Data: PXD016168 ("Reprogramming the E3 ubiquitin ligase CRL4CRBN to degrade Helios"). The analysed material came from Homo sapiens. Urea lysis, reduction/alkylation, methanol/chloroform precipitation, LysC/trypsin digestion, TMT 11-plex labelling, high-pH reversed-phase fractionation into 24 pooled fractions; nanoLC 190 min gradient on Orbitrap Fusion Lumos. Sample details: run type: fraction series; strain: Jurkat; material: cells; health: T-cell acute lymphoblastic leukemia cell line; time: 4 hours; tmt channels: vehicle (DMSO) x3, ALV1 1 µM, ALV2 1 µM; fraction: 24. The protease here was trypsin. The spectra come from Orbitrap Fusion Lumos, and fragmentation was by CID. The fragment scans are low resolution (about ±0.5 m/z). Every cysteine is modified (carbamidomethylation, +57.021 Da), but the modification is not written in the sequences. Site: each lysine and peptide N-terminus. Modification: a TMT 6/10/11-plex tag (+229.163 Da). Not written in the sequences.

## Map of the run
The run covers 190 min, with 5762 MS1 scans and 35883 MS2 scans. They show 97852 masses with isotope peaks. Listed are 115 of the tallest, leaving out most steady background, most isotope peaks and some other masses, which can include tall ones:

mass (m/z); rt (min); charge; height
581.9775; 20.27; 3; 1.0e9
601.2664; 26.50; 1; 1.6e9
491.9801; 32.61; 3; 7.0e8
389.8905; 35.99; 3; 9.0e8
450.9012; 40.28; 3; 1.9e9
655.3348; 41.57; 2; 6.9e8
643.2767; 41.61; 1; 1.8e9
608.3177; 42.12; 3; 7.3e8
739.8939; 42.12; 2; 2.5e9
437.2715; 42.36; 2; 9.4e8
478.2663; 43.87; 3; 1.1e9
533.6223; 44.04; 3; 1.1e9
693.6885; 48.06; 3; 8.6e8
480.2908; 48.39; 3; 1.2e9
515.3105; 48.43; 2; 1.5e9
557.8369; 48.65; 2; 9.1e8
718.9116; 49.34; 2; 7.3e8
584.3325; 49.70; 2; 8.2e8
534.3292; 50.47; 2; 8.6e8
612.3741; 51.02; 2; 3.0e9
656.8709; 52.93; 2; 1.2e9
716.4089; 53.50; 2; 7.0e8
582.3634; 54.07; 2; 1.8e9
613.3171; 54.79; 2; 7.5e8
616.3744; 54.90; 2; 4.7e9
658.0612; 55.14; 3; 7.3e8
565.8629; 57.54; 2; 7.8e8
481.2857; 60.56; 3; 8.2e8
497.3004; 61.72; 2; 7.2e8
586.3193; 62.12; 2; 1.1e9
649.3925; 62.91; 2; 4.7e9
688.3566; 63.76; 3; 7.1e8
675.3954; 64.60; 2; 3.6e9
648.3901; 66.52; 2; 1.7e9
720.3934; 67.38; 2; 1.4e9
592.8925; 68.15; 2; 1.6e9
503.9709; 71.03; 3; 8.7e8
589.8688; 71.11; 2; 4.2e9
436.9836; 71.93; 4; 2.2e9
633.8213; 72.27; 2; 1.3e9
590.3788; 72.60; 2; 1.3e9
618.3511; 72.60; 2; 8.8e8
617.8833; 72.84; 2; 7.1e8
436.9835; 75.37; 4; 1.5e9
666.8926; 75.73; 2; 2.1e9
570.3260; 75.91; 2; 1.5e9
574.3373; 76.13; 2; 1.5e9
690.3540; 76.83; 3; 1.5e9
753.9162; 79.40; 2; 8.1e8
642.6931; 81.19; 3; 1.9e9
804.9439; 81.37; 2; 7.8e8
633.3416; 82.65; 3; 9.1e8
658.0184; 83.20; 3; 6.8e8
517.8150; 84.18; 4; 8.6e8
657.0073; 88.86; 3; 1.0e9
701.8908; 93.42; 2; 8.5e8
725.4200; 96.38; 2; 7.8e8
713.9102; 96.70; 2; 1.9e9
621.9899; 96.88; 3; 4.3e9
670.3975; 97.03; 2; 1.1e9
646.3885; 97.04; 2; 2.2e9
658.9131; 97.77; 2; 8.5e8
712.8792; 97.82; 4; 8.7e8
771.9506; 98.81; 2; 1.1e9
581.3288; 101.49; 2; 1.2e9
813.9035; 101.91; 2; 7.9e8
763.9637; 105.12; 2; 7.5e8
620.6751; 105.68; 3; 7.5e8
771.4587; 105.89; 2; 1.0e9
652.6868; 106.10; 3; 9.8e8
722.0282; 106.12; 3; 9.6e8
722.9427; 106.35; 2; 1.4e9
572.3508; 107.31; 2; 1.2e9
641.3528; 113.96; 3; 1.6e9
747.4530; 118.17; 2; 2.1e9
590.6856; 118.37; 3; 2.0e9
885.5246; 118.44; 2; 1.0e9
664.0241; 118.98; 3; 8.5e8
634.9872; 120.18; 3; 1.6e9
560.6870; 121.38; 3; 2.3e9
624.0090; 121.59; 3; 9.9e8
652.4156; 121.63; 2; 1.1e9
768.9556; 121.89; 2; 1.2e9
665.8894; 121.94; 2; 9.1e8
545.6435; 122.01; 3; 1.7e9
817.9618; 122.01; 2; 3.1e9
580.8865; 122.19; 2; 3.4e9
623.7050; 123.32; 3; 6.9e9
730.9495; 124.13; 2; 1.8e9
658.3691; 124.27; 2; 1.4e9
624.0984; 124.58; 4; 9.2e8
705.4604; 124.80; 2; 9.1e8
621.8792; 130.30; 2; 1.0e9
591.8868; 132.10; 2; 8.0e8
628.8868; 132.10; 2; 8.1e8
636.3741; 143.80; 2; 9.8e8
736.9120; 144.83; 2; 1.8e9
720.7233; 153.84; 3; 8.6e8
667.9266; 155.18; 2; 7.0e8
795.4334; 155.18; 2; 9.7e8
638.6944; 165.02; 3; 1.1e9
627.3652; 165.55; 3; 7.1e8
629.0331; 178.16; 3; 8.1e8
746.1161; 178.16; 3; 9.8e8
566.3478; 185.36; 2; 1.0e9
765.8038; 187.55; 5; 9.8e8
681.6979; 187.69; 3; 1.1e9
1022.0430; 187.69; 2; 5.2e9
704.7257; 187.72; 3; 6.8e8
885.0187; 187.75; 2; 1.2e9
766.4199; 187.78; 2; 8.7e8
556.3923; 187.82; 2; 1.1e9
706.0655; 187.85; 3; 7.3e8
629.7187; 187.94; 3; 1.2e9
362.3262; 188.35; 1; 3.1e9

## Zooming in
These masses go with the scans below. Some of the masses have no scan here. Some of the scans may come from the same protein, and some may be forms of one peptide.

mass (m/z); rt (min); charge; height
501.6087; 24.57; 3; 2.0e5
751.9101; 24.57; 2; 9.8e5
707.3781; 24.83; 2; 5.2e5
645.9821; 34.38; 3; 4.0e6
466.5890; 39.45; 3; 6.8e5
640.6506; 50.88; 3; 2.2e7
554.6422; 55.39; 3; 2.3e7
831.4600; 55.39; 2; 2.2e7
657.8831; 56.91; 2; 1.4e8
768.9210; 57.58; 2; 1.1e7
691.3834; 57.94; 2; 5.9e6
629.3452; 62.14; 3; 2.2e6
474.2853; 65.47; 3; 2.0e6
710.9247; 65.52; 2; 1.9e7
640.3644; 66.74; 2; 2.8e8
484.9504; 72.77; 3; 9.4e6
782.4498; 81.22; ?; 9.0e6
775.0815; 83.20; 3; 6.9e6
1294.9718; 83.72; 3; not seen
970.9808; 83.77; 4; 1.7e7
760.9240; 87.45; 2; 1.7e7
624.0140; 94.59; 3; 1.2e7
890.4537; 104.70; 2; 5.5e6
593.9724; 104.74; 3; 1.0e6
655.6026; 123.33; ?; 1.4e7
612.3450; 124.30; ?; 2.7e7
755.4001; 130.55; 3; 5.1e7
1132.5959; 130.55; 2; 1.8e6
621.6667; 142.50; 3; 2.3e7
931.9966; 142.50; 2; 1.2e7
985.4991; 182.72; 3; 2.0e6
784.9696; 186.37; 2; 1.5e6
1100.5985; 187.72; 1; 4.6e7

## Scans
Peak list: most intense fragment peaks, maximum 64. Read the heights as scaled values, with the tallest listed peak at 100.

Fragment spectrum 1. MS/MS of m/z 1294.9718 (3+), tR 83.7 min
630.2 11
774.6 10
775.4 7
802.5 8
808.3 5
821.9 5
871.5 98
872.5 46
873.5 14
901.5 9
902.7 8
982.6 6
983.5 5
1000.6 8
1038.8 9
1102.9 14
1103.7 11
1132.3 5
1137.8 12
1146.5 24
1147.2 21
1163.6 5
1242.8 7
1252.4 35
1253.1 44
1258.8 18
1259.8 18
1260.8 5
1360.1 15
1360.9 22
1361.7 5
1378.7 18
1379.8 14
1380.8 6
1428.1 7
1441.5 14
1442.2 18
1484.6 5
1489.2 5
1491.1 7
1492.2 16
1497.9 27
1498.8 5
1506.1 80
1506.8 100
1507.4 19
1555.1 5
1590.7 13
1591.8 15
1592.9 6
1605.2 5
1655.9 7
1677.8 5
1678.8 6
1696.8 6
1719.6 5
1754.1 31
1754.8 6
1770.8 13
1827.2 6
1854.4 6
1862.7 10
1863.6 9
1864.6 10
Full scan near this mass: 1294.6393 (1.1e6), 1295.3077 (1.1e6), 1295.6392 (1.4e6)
Ranked matches:
1. ITETGAVKPTGECSGEQ(deam)SPDTNYEPPGEDK at M+1 (prob. 0.65)
2. ITETGAVKPTGECSGEQSPDTN(deam)YEPPGEDK at M+1 (prob. 0.15)
3. ITETGAVKPTGECSGEQSPDTNYEPPGEDK at M+2 (prob. 0.10)
Source protein: Centromere protein F (CENPF, P49454)
Fragment ions (first sequence):
  871.5 y6
  1506.1 b24^2
  872.5 y6 M+1
  1252.4 b20^2
  1754.1 b29^2
  1146.5 b18^2 or y8-NH3
  1258.8 b8
  1378.7 y10
  1360.1 b22^2
  1591.8 y12 M+1
  1102.9 b17^2
  1379.8 y10 M+1
  1441.5 b23^2
  1590.7 y12
  1137.8 b18-H2O^2
  630.2 b8^2
  774.6 y5
  901.5 b7
  1038.8 b16^2
  802.5 b6
  1000.6 y7
  1491.1 y23^2
  1678.8 y13 M+1
  982.6 y7-H2O
  1677.8 y13
  821.9 b12^2
  1163.6 y8
  1605.2 y26^2

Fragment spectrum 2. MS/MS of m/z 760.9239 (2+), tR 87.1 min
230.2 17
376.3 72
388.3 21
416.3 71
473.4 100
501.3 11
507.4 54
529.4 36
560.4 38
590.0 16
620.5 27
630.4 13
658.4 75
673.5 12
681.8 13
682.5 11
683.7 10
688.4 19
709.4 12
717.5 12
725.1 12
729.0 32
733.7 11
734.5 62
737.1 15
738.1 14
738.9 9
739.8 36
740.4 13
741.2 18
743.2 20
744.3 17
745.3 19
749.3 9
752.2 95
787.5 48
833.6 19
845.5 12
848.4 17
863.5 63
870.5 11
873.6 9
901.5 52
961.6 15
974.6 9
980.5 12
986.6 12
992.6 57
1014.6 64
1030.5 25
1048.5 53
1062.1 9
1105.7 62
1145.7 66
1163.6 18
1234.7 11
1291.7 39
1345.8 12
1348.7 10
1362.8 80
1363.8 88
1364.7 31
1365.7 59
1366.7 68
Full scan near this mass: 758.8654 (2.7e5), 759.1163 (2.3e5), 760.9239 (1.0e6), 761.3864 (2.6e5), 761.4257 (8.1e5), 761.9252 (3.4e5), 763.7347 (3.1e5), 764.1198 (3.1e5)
Ranked matches:
1. GEIEENLMK (prob. 0.99)
Source protein: Centromere protein F (CENPF, P49454)
Fragment ions:
  752.2 parent-H2O^2
  658.4 b4
  376.3 y1
  416.3 b2
  1145.7 b8
  1014.6 b7
  863.5 y5
  1105.7 y7
  734.5 y4
  992.6 y6
  507.4 y2
  901.5 b6
  787.5 b5
  529.4 b3
  620.5 y3
  388.3 a2
  717.5 y4-NH3
  986.6 a7
  845.5 y5-H2O
  1234.7 y8
  501.3 a3
  974.6 y6-H2O

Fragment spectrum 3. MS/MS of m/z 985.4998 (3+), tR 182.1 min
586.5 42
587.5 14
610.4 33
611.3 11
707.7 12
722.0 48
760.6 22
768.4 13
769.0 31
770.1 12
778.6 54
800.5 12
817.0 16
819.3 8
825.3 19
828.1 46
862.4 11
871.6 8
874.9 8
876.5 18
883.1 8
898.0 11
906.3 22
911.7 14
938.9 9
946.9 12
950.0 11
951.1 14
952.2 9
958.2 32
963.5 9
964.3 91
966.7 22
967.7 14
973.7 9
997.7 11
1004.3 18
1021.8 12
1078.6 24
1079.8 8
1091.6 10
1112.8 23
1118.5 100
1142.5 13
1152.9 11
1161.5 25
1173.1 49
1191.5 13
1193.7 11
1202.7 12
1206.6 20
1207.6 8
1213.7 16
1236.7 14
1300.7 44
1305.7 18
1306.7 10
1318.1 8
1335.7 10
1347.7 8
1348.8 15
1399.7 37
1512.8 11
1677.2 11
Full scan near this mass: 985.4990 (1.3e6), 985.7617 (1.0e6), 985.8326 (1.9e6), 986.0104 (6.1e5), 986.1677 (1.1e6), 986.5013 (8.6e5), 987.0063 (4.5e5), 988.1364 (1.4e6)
Ranked matches: unidentified

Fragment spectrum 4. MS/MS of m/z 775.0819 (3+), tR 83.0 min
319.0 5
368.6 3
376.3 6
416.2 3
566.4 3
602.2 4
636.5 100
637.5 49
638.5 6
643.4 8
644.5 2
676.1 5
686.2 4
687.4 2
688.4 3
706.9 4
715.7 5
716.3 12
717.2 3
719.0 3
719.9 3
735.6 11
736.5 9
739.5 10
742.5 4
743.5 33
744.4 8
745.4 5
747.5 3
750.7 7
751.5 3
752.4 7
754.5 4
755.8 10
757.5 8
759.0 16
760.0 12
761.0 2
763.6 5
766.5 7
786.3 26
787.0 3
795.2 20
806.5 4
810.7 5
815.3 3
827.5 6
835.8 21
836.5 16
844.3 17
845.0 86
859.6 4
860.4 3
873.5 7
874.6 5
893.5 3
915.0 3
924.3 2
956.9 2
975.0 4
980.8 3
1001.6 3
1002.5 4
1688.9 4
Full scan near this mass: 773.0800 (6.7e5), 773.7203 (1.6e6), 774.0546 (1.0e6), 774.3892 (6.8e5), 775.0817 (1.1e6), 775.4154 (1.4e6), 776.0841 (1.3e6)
Ranked matches:
1. SVNLTEQNSNNSAVPYK (prob. 0.99)
Source protein: Supervillin (SVIL, O95425)
Fragment ions:
  636.5 y3
  637.5 y3 M+1
  835.8 b14-H2O^2 or b14-NH3^2
  795.2 b13^2
  844.3 b14^2
  716.3 b11^2
  735.6 y4
  643.4 b4
  873.5 b6
  376.3 y1
  806.5 y5
  706.9 b11-H2O^2
  416.2 b2
  893.5 y6
  1001.6 b7
  644.5 b4 M+1

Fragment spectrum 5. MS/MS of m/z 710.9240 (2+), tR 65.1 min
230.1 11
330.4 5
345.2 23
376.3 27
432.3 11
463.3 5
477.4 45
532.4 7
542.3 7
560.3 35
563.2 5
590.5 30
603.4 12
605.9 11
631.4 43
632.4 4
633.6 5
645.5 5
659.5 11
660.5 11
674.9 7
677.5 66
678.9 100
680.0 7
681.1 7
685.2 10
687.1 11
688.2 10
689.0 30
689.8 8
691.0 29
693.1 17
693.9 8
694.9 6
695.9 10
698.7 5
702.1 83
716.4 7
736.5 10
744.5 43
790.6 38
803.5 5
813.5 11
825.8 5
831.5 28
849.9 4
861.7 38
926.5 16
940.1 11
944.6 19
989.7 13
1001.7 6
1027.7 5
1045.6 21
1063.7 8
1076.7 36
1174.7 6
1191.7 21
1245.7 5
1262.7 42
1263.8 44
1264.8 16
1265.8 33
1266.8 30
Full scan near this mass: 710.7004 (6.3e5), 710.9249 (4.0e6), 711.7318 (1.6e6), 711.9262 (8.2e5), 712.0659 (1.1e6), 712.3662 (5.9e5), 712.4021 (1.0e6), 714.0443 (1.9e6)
Ranked matches:
1. DSQALSLTK (prob. 0.99)
Source protein: Centromere protein F (CENPF, P49454)
Fragment ions:
  702.1 parent-H2O^2
  677.5 y4
  477.4 y2
  744.5 b5
  631.4 b4
  861.7 y6
  790.6 y5
  1076.7 y8
  560.3 b3
  590.5 y3
  831.5 b6
  376.3 y1
  345.2 b1
  1045.6 b8
  944.6 b7
  926.5 b7-H2O
  989.7 y7
  603.4 a4
  659.5 y4-H2O
  813.5 b6-H2O
  432.3 b2
  532.4 a3
  716.4 a5
  542.3 b3-H2O
  803.5 a6
  330.4 y4-H2O^2
  1027.7 b8-H2O
  632.4 b4 M+1

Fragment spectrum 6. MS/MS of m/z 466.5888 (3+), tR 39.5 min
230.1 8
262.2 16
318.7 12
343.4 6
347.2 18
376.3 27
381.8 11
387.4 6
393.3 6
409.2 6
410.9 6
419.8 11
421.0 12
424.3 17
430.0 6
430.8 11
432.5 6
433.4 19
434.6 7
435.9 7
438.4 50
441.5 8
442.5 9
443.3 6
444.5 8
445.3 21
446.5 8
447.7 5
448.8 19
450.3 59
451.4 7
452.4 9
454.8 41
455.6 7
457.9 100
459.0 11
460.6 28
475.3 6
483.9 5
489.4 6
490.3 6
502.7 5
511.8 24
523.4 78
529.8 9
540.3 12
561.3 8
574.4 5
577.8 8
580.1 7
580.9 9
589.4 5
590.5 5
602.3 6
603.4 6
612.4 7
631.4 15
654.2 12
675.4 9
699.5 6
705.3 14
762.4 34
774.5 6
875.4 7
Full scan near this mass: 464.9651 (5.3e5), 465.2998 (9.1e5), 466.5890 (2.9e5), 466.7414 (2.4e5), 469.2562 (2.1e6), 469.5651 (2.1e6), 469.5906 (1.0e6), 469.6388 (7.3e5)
Ranked matches:
1. MESQGIM(ox)K (prob. 0.99)
Source protein: Centromere protein F (CENPF, P49454)
Fragment ions:
  523.4 y2
  438.4 b6^2
  454.8 y6^2
  762.4 b5
  460.6 parent-H2O^3
  376.3 y1
  511.8 b7^2
  347.2 y4^2
  262.2 y2^2
  705.3 b4
  318.7 y3^2
  381.8 b5^2
  875.4 b6
  490.3 b2

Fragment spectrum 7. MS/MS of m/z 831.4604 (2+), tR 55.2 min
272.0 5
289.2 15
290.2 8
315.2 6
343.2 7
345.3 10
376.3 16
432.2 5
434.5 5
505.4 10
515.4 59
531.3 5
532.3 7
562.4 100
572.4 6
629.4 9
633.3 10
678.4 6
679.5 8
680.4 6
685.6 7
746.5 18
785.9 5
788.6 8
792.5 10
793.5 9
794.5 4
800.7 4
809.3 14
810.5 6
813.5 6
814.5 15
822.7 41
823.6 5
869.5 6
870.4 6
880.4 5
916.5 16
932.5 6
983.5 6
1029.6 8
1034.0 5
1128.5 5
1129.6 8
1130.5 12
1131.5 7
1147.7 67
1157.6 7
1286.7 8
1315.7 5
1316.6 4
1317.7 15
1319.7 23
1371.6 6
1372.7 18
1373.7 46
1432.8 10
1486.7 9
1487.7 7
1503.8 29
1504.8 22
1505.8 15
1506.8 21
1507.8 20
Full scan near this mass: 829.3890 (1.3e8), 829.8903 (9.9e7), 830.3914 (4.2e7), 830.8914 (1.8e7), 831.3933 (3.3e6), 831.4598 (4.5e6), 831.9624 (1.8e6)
Ranked matches:
1. LGDNTGELQEK (prob. 0.99)
Source protein: Protein phosphatase Slingshot homolog 2 (SSH2, Q76I76)
Fragment ions:
  1147.7 y8
  515.4 b3
  822.7 parent-H2O^2
  1319.7 y10
  746.5 y4
  916.5 b7
  376.3 y1
  505.4 y2
  633.3 y3
  629.4 b4
  1029.6 b8
  1286.7 b10
  343.2 b1
  1157.6 b9
  315.2 a1
  932.5 y6

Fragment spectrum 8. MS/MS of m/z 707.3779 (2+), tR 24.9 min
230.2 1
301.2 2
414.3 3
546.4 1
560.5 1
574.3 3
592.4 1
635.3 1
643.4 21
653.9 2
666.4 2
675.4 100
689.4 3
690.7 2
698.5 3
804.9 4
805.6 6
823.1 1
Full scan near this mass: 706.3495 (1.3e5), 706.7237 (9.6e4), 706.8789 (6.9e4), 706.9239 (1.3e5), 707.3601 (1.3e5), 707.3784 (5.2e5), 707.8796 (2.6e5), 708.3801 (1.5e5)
Ranked matches:
1. M(ox)ESQGIM(ox)K (prob. 0.60)
Source protein: Centromere protein F (CENPF, P49454), if the peptide is right
Fragment ions:
  675.4 y4-H2O
  698.5 parent-H2O^2

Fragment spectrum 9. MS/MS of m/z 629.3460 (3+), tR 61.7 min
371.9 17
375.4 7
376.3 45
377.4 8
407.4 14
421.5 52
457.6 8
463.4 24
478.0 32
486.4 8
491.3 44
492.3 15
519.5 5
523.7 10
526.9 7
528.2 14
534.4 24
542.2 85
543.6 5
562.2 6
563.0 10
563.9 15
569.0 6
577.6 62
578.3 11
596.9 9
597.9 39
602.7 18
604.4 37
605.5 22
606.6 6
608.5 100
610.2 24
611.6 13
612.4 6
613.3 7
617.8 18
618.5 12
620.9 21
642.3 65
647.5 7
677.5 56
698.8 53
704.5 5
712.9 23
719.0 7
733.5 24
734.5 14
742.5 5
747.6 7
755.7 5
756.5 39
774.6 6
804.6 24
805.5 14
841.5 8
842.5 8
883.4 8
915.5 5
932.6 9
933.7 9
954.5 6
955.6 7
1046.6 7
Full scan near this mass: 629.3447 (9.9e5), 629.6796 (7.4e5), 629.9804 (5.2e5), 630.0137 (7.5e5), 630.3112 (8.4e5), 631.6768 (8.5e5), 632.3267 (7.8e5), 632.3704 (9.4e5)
Ranked matches:
1. NM(ox)HNVLQAELDK (prob. 0.99)
Source protein: Centromere protein F (CENPF, P49454)
Fragment ions:
  542.2 b7^2
  642.3 b9^2
  577.6 b8^2
  698.8 y10^2 or b10^2
  421.5 b5^2
  376.3 y1
  491.3 y2 or b2
  604.4 y3
  478.0 b6^2
  804.6 y5
  463.4 a2
  733.5 y4
  620.9 y9-H2O^2
  371.9 b4^2
  563.9 y8-H2O^2
  805.5 y5 M+1
  734.5 y4 M+1
  523.7 y7^2
  932.6 y6
  377.4 y1 M+1
  841.5 b5
  954.5 b6
  742.5 b4
  915.5 y6-NH3

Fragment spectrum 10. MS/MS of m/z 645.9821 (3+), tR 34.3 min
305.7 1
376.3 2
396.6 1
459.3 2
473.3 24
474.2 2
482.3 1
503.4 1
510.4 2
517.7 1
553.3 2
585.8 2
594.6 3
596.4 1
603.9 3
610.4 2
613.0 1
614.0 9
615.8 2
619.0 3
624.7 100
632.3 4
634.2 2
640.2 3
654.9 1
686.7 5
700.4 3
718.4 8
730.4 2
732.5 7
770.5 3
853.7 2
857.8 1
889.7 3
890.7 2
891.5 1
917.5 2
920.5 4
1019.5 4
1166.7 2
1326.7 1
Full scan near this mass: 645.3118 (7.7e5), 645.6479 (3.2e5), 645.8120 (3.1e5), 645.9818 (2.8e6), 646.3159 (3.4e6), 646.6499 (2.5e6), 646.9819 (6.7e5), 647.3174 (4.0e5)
Ranked matches:
1. CLECQVM(ox)CHPK (prob. 0.99)
Source protein: Citron Rho-interacting kinase (CIT, O14578)
Fragment ions:
  473.3 y2
  732.5 b9^2
  1019.5 b6
  920.5 b5
  632.3 b3
  640.2 parent-H2O^3
  770.5 y4
  610.4 y3
  1166.7 b7
  376.3 y1
  474.2 y2 M+1
  917.5 y5

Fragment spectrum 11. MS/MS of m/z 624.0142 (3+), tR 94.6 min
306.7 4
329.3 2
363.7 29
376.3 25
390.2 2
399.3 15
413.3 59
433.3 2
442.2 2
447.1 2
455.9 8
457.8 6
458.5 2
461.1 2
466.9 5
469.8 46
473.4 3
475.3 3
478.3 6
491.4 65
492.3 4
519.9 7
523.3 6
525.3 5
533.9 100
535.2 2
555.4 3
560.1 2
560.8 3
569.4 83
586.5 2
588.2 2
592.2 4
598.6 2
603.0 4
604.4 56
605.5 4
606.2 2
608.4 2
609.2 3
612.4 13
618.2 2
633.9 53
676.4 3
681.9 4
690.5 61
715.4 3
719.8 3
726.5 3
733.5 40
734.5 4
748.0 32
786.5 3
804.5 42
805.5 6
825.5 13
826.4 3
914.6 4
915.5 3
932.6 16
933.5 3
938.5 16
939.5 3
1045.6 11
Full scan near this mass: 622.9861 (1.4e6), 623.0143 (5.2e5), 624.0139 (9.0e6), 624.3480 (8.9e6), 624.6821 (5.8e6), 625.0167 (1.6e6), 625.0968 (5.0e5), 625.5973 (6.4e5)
Against scan 9, this peptide measures about 16.00 Da lighter. The peaks in common include scan 9's y1, y3, y4, y5, y6 and y7^2. Shifted by that mass, divided by the ion's charge: scan 9's b4 to 726.5, b4^2 to 363.7, b5 to 825.5, b5^2 to 413.3, b6 to 938.5.
Ranked matches:
1. NMHNVLQAELDK (prob. 0.99)
Source protein: Centromere protein F (CENPF, P49454)
Fragment ions:
  533.9 b7^2
  569.4 b8^2
  491.4 y2
  690.5 b10^2
  413.3 b5^2
  604.4 y3
  633.9 b9^2
  469.8 b6^2
  804.5 y5
  733.5 y4
  748.0 b11^2
  363.7 b4^2
  376.3 y1
  938.5 b6
  932.6 y6
  612.4 b3
  825.5 b5
  1045.6 y7
  523.3 y7^2
  805.5 y5 M+1
  466.9 y6^2
  492.3 y2 M+1
  734.5 y4 M+1
  605.5 y3 M+1
  306.7 b3^2
  826.4 b5 M+1
  726.5 b4
  475.3 b2
  715.4 y4-H2O
  933.5 y6 M+1
  939.5 b6 M+1
  786.5 y5-H2O
  586.5 y3-H2O

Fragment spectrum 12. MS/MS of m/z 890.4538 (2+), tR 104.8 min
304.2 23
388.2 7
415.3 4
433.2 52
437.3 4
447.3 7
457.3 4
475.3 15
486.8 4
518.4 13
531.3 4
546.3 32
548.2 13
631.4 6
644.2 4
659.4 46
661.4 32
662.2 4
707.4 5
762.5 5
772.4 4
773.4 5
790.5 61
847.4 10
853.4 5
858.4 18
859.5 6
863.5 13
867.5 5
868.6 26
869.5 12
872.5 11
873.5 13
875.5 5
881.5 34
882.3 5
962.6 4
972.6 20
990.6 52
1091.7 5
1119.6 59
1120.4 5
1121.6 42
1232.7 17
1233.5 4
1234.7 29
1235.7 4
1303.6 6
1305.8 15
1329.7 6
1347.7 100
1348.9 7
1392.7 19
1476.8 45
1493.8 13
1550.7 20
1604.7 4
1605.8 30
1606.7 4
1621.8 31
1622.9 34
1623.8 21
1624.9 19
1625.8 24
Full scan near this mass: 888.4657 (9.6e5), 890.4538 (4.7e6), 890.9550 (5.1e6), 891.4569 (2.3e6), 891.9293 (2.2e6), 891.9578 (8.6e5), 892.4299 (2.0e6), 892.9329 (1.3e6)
Ranked matches:
1. GTSALMTVELDEER (prob. 0.99)
Source protein: Supervillin (SVIL, O95425)
Fragment ions:
  1347.7 b11
  790.5 b6 or y6
  1119.6 b9
  433.2 y3
  990.6 y8 or b8
  659.4 b5
  1476.8 b12
  1121.6 y9
  881.5 parent-H2O^2
  661.4 y5
  546.3 b4
  1605.8 b13
  1234.7 y10
  304.2 y2
  972.6 b8-H2O
  1392.7 y12
  1232.7 b10
  1305.8 y11
  475.3 b3
  873.5 b7-H2O
  1493.8 y13
  548.2 y4
  518.4 a4
  863.5 a7
  447.3 a3
  388.2 b2
  1348.9 b11 M+1
  1329.7 b11-H2O
  631.4 a5
  1120.4 b9 M+1
  762.5 a6
  1091.7 a9
  531.3 y4-NH3
  662.2 y5 M+1
  415.3 y3-H2O
  962.6 a8
  1233.5 b10 M+1
  1606.7 b13 M+1
  1235.7 y10 M+1
  457.3 b3-H2O

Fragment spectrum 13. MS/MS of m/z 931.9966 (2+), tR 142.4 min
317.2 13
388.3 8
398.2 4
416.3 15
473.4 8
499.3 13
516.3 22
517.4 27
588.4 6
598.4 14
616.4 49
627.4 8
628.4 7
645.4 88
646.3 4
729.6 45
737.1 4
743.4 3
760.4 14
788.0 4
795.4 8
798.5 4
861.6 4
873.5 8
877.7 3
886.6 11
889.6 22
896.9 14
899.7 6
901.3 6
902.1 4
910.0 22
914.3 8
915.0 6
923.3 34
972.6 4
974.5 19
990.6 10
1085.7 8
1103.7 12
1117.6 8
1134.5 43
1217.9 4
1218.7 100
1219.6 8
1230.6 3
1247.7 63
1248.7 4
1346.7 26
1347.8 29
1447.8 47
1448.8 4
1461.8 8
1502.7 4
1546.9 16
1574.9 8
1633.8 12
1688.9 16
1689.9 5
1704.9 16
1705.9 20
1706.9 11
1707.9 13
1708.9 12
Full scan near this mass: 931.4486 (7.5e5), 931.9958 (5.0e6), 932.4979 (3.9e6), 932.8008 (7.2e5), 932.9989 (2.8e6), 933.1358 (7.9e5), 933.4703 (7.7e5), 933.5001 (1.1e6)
Ranked matches:
1. SVTVLCTLDENLNR (prob. 0.99)
Source protein: Protein phosphatase Slingshot homolog 2 (SSH2, Q76I76)
Fragment ions:
  1218.7 b9
  645.4 y5
  1247.7 y10
  616.4 b4
  1447.8 y12
  729.6 b5
  1134.5 y9
  923.3 parent-H2O^2
  1347.8 b10
  517.4 b3
  1346.7 y11
  889.6 b6
  516.3 y4
  974.5 y8
  1546.9 y13
  1688.9 b13
  416.3 b2
  760.4 y6
  598.4 b4-H2O
  317.2 b1
  499.3 y4-NH3 or b3-H2O
  1103.7 b8
  990.6 b7
  1117.6 y9-NH3
  1219.6 b9 M+1
  873.5 y7
  627.4 y5-H2O
  1574.9 b12
  1461.8 b11
  1085.7 b8-H2O
  388.3 a2
  588.4 a4
  1689.9 b13 M+1
  1248.7 y10 M+1
  972.6 b7-H2O
  1448.8 y12 M+1
  646.3 y5 M+1
  861.6 a6
  398.2 b2-H2O
  1230.6 y10-NH3
  743.4 y6-NH3

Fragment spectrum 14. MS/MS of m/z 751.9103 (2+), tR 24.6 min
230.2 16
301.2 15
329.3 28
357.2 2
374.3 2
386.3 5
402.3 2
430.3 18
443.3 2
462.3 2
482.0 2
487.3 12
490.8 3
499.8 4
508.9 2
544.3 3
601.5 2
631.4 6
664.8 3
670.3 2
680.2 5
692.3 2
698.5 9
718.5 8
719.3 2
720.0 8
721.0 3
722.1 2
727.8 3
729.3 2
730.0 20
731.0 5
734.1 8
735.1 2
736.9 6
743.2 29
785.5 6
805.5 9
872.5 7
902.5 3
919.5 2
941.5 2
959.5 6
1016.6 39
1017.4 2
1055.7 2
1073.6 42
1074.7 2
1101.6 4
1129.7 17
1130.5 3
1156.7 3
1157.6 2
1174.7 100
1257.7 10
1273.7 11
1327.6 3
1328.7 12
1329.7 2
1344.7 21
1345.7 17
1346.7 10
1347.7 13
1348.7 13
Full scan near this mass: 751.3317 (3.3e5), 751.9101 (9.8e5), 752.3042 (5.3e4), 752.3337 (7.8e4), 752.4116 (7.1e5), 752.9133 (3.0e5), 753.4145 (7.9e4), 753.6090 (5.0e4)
Ranked matches:
1. VTGPNSSSGIQAR (prob. 0.99)
Source protein: FYN-binding protein 1 (FYB1, O15117)
Fragment ions:
  1174.7 y12
  1073.6 y11
  1016.6 y10
  743.2 parent-H2O^2
  329.3 b1
  430.3 b2
  1129.7 b10
  301.2 a1
  1328.7 b12
  487.3 y4 or b3
  1257.7 b11
  698.5 b5
  805.5 y8
  718.5 y7
  872.5 b7
  631.4 y6
  959.5 b8
  785.5 b6
  1101.6 a10
  1156.7 y12-H2O
  544.3 y5
  1130.5 b10 M+1
  902.5 y9-NH3
  374.3 y3
  919.5 y9
  508.9 y10^2
  357.2 y3-NH3
  402.3 a2
  1017.4 y10 M+1
  1055.7 y11-H2O
  941.5 b8-H2O
  1074.7 y11 M+1
  1329.7 b12 M+1

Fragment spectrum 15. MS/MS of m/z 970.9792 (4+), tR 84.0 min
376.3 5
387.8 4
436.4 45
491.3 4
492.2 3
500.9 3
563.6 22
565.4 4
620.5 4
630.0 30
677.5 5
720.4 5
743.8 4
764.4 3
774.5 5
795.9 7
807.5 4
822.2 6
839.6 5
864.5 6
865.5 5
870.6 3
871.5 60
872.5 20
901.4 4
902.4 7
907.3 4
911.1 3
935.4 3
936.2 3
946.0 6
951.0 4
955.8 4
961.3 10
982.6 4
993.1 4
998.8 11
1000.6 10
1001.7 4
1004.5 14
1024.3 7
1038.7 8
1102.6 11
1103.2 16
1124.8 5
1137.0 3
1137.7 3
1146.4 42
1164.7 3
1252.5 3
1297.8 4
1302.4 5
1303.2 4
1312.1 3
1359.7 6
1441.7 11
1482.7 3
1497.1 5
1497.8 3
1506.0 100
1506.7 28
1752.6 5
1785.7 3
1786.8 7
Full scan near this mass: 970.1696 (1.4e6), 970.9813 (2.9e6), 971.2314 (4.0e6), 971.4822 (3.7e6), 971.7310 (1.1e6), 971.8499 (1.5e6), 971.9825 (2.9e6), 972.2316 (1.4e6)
Ranked matches:
1. ITETGAVKPTGECSGEQSPDTNYEPPGEDK (prob. 0.99)
Source protein: Centromere protein F (CENPF, P49454)
Fragment ions:
  1506.0 b24^2
  871.5 y6
  436.4 y6^2
  1146.4 b18^2
  630.0 b8^2
  872.5 y6 M+1
  1102.6 b17^2
  1000.6 y7
  1038.7 b16^2
  795.9 y12^2
  1359.7 b22^2
  822.2 b12^2
  839.6 y13^2
  774.5 y5
  376.3 y1
  677.5 y4
  982.6 y7-H2O
  620.5 y3
  491.3 y2
  1001.7 y7 M+1
  387.8 y5^2
  901.4 b7
  500.9 y7^2
  1312.1 y22^2

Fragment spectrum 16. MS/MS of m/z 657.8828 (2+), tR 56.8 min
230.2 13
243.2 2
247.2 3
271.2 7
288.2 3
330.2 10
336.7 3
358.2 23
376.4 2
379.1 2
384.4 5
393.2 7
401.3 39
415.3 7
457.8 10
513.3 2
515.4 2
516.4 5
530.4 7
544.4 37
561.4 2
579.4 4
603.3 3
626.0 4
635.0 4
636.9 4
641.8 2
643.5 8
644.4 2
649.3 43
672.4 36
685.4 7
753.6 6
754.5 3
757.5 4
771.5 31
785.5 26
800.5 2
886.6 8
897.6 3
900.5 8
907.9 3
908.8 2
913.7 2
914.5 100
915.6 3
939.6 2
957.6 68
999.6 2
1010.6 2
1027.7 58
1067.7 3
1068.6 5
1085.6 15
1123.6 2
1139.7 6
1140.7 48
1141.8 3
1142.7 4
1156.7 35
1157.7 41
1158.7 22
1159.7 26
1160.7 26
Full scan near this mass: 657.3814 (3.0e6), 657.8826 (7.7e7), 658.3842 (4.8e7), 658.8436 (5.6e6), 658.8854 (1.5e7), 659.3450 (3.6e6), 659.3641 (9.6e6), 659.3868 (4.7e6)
Ranked matches:
1. QGEQIEIIR (prob. 0.99)
Source protein: FYN-binding protein 1 (FYB1, O15117)
Fragment ions:
  914.5 b6
  957.6 y8
  1027.7 b7
  1140.7 b8
  649.3 parent-H2O^2
  401.3 y3
  544.4 b3
  672.4 b4
  771.5 y6
  785.5 b5
  358.2 b1
  330.2 a1
  900.5 y7
  886.6 a6
  643.5 y5
  271.2 y2-NH3
  415.3 b2
  530.4 y4
  753.6 y6-H2O
  516.4 a3
  384.4 y3-NH3
  757.5 a5
  288.2 y2
  915.6 b6 M+1
  1141.8 b8 M+1
  897.6 b6-NH3
  939.6 y8-H2O
  999.6 a7
  1010.6 b7-NH3
  513.3 y4-NH3

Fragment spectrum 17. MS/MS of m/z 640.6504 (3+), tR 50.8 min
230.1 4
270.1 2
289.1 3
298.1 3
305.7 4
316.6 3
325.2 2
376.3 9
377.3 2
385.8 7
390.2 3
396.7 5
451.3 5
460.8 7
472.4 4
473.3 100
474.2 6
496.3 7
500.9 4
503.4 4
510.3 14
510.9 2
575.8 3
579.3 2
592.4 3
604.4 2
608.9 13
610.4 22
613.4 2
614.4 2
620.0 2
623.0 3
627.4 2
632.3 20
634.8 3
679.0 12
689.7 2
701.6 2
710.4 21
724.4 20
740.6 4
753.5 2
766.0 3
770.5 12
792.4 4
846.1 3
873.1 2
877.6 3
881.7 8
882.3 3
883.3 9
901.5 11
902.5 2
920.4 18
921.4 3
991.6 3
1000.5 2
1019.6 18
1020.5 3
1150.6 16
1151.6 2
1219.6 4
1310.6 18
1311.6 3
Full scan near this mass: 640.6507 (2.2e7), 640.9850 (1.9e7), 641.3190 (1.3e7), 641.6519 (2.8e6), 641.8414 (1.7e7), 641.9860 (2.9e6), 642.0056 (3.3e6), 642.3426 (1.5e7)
Compared with scan 10, this peptide measures about 16.00 Da lighter. Recurring here: that scan's b3, b5, b6, y1, y2, y3 and y4. Moved by the same mass, divided by the ion's charge: that scan's b7 to 1150.6, b9^2 to 724.4, y5 to 901.5.
Ranked matches:
1. CLECQVMCHPK (prob. 0.99)
Source protein: Citron Rho-interacting kinase (CIT, O14578)
Fragment ions:
  473.3 y2
  610.4 y3
  724.4 b9^2
  632.3 b3
  1310.6 b8
  1019.6 b6
  920.4 b5
  1150.6 b7
  510.3 b6^2
  770.5 y4
  901.5 y5
  376.3 y1
  385.8 y4^2
  460.8 b5^2
  474.2 y2 M+1
  451.3 y5^2
  500.9 y6^2
  503.4 b2
  792.4 b4
  305.7 y3^2
  575.8 b7^2
  390.2 b1
  766.0 y10^2
  592.4 y3-H2O
  1020.5 b6 M+1
  921.4 b5 M+1
  1311.6 b8 M+1
  753.5 y4-NH3
  604.4 a3
  377.3 y1 M+1
  1151.6 b7 M+1
  1000.5 y6

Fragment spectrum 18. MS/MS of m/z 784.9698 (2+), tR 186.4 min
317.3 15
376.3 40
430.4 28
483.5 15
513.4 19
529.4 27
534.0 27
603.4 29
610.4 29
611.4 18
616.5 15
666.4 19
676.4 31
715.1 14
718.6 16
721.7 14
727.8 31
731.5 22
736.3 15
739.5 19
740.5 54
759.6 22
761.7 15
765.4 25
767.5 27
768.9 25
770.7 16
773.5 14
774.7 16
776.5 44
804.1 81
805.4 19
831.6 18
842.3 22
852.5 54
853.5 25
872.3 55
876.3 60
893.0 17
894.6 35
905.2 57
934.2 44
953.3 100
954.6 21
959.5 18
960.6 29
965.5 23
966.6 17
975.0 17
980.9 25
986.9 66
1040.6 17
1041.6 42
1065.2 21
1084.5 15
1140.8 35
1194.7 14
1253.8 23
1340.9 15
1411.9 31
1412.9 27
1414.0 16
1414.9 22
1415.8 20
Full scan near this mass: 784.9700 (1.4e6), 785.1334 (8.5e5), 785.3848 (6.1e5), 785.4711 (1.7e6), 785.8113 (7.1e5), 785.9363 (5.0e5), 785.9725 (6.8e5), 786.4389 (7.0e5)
Ranked matches:
1. SIVSTLESFK (prob. 0.99)
Source protein: Katanin p60 ATPase-containing subunit A-like 1 (KATNAL1, Q9BW62)
Fragment ions:
  852.5 y5
  376.3 y1
  610.4 y3
  430.4 b2
  529.4 b3
  853.5 y5 M+1
  739.5 y4
  959.5 b7
  1040.6 y7
  317.3 b1
  616.5 b4

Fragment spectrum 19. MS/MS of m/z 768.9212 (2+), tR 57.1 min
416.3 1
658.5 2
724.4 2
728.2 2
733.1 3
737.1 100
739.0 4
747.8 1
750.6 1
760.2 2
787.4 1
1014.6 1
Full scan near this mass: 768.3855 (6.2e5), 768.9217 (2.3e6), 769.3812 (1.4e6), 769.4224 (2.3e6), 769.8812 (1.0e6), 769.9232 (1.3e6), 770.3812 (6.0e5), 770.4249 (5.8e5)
Relative to scan 2, this peptide measures about 15.99 Da heavier. The peaks in common include that scan's b2, b4, b5 and b7.
Ranked matches:
1. GEIEENLM(ox)K (prob. 0.90)
Source protein: Centromere protein F (CENPF, P49454)
Fragment ions:
  760.2 parent-H2O^2
  658.5 b4
  787.4 b5
  416.3 b2
  1014.6 b7

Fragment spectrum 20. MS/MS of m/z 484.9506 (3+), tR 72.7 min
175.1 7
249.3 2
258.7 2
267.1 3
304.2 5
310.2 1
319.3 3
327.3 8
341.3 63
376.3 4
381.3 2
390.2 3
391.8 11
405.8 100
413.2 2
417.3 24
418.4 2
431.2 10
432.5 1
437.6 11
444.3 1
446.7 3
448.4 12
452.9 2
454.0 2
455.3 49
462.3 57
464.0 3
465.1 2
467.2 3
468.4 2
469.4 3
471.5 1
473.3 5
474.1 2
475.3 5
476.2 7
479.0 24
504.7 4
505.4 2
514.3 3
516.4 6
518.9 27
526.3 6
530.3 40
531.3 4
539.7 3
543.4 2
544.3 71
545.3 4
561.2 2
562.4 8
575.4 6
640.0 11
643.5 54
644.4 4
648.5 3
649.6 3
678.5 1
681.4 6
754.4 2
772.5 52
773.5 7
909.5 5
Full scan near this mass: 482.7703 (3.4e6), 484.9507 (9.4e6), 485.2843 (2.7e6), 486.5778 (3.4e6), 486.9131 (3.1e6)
Ranked matches:
1. NSIHELLLER (prob. 0.99)
Source protein: Protein phosphatase Slingshot homolog 2 (SSH2, Q76I76)
Fragment ions:
  405.8 b5^2
  544.3 b3
  341.3 b4^2
  462.3 b6^2
  643.5 y5
  772.5 y6
  455.3 y7^2
  530.3 y4
  518.9 b7^2
  417.3 y3
  479.0 parent-H2O^3
  640.0 b9^2
  431.2 b2
  773.5 y6 M+1
  175.1 y1
  575.4 b8^2
  681.4 b4
  526.3 b3-H2O
  516.4 a3
  909.5 y7
  304.2 y2
  644.4 y5 M+1
  545.3 b3 M+1
  531.3 y4 M+1
  418.4 y3 M+1

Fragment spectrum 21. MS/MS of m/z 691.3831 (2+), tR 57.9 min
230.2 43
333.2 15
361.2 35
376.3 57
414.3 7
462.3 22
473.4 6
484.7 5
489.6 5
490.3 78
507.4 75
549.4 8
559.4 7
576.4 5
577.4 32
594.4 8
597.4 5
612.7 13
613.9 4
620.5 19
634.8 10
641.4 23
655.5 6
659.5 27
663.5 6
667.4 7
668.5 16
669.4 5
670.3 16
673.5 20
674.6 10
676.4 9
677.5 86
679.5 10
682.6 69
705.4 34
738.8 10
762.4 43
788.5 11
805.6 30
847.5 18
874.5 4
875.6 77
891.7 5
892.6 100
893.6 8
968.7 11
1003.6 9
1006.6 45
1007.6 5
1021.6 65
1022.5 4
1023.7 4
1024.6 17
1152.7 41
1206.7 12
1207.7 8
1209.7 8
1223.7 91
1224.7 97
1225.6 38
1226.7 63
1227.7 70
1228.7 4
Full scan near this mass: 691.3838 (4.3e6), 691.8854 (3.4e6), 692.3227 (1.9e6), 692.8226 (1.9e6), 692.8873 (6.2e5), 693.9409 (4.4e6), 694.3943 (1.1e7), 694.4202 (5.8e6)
Against scan 6, this peptide measures about 15.99 Da lighter. The peaks in common include scan 6's b2, b4, b5, b6 and y1. Moved by the same mass: that scan's y2 to 507.4.
Ranked matches:
1. MESQGIMK (prob. 0.99)
Source protein: Centromere protein F (CENPF, P49454)
Fragment ions:
  892.6 y6
  677.5 y4
  490.3 b2
  875.6 b6
  507.4 y2
  682.6 parent-H2O^2
  1021.6 y7
  376.3 y1
  1006.6 b7
  762.4 b5
  361.2 b1
  705.4 b4
  577.4 b3
  805.6 y5
  659.5 y4-H2O
  462.3 a2
  620.5 y3
  847.5 a6
  333.2 a1
  788.5 y5-NH3
  1003.6 y7-H2O
  549.4 a3
  893.6 y6 M+1
  559.4 b3-H2O
  1007.6 b7 M+1
  874.5 y6-H2O
  1022.5 y7 M+1

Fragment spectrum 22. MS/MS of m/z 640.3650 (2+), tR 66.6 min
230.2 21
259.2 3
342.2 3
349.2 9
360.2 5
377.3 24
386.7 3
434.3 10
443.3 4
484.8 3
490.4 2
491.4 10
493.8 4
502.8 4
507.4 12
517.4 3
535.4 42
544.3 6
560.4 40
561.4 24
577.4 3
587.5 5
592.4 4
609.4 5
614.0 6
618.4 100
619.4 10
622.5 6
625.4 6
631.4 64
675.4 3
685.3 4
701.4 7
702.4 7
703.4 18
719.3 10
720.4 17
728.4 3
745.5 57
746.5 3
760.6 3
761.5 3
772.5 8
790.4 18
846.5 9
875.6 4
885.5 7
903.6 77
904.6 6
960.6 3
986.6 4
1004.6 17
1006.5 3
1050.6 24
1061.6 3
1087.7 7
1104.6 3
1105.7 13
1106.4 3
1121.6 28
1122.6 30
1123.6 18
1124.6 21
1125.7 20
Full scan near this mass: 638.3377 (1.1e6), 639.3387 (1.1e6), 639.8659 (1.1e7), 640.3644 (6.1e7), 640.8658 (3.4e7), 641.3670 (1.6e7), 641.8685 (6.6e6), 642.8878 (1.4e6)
Ranked matches:
1. FGTPASLTTR (prob. 0.99)
Source protein: FYN-binding protein 1 (FYB1, O15117)
Fragment ions:
  903.6 y9 or b7
  631.4 parent-H2O^2
  745.5 y7
  535.4 b3
  560.4 y5-NH3
  377.3 y3 or b1
  703.4 b5
  790.4 b6
  1004.6 b8
  1105.7 b9
  507.4 a3
  434.3 b2
  846.5 y8
  349.2 a1
  772.5 b6-H2O
  1087.7 b9-H2O
  360.2 y3-NH3
  875.6 a7
  685.3 b5-H2O
  986.6 b8-H2O
  259.2 y2-NH3
  517.4 b3-H2O
  577.4 y5
  675.4 a5
  728.4 y7-NH3
  746.5 y7 M+1
  490.4 y4

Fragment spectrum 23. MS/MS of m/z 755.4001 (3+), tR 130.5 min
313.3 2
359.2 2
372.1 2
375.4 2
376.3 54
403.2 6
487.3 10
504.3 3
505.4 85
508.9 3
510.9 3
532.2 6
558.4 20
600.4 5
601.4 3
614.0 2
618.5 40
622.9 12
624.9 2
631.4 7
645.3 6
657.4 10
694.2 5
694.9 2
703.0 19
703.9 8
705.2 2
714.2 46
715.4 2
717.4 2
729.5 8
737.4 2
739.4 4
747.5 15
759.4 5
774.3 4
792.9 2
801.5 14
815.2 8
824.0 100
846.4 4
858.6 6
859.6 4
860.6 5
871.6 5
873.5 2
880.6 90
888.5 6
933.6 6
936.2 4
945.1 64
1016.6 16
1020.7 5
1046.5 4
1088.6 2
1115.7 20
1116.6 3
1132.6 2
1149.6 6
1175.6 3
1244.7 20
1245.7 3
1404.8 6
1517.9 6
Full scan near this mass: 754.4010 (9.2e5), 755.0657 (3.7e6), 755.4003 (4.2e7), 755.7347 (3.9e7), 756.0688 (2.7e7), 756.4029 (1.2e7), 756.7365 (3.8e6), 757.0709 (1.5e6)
Ranked matches:
1. EQNLSSQVECLELEK (prob. 0.99)
Source protein: Centromere protein F (CENPF, P49454)
Fragment ions:
  824.0 b12^2
  880.6 b13^2
  505.4 y2
  945.1 b14^2
  376.3 y1
  618.5 y3
  1244.7 b9
  1115.7 b8
  558.4 b8^2
  703.0 b10^2
  1016.6 b7
  747.5 y4
  801.5 b5
  622.9 b9^2
  487.3 b2
  729.5 y4-H2O
  815.2 b12-H2O^2
  1149.6 y7
  1404.8 b10
  888.5 b6
  1517.9 b11
  600.4 y3-H2O
  759.4 b11^2
  860.6 y5
  1020.7 y6
  936.2 b14-H2O^2
  1116.6 b8 M+1
  510.9 y6^2
  1245.7 b9 M+1
  508.9 b7^2
  624.9 y8^2

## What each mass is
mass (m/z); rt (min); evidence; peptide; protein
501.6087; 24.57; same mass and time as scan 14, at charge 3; VTGPNSSSGIQAR; FYB1
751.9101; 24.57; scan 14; VTGPNSSSGIQAR; FYB1
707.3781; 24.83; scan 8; M(ox)ESQGIM(ox)K (uncertain); CENPF, if the peptide is right
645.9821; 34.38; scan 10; CLECQVM(ox)CHPK; CIT
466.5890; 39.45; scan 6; MESQGIM(ox)K; CENPF
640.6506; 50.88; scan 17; CLECQVMCHPK; CIT
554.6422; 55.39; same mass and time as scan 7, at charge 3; LGDNTGELQEK; SSH2
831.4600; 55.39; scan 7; LGDNTGELQEK; SSH2
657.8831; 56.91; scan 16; QGEQIEIIR; FYB1
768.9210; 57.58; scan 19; GEIEENLM(ox)K; CENPF
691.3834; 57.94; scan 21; MESQGIMK; CENPF
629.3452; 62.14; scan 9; NM(ox)HNVLQAELDK; CENPF
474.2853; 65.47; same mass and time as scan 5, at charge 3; DSQALSLTK; CENPF
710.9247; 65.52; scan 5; DSQALSLTK; CENPF
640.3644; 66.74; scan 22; FGTPASLTTR; FYB1
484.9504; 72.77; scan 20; NSIHELLLER; SSH2
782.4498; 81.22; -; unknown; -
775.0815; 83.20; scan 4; SVNLTEQNSNNSAVPYK; SVIL
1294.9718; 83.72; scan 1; ITETGAVKPTGECSGEQ(deam)SPDTNYEPPGEDK at M+1 (uncertain); CENPF
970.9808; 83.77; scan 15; ITETGAVKPTGECSGEQSPDTNYEPPGEDK; CENPF
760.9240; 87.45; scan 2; GEIEENLMK; CENPF
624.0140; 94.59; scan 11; NMHNVLQAELDK; CENPF
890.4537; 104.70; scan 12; GTSALMTVELDEER; SVIL
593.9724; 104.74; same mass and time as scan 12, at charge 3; GTSALMTVELDEER; SVIL
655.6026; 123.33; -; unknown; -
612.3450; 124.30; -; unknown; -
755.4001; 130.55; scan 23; EQNLSSQVECLELEK; CENPF
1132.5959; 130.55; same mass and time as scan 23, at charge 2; EQNLSSQVECLELEK; CENPF
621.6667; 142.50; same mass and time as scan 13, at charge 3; SVTVLCTLDENLNR; SSH2
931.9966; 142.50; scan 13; SVTVLCTLDENLNR; SSH2
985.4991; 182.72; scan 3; unknown; -
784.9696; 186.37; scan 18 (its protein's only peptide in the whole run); SIVSTLESFK; KATNAL1 (rests on one peptide)
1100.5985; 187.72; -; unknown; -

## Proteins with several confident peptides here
- Scans 1, 2, 5, 6, 9, 11, 15, 19, 21 and 23: 6 peptides of Centromere protein F (CENPF, P49454). These scans cover residues 430-441, 861-869, 1570-1577, 1709-1738, 2043-2051 and 2468-2482 of its 3114 residues. Scan 8 may belong here too.
- Scans 4 and 12: 2 peptides of Supervillin (SVIL, O95425). These scans cover residues 1425-1441 and 1827-1840 of its 2214 residues.
- Scans 7, 13 and 20: 3 peptides of Protein phosphatase Slingshot homolog 2 (SSH2, Q76I76). These scans cover residues 783-792, 1049-1062 and 1192-1202 of its 1423 residues.
- Scans 14, 16 and 22: 3 peptides of FYN-binding protein 1 (FYB1, O15117). These scans cover residues 23-35, 92-101 and 533-541 of its 783 residues.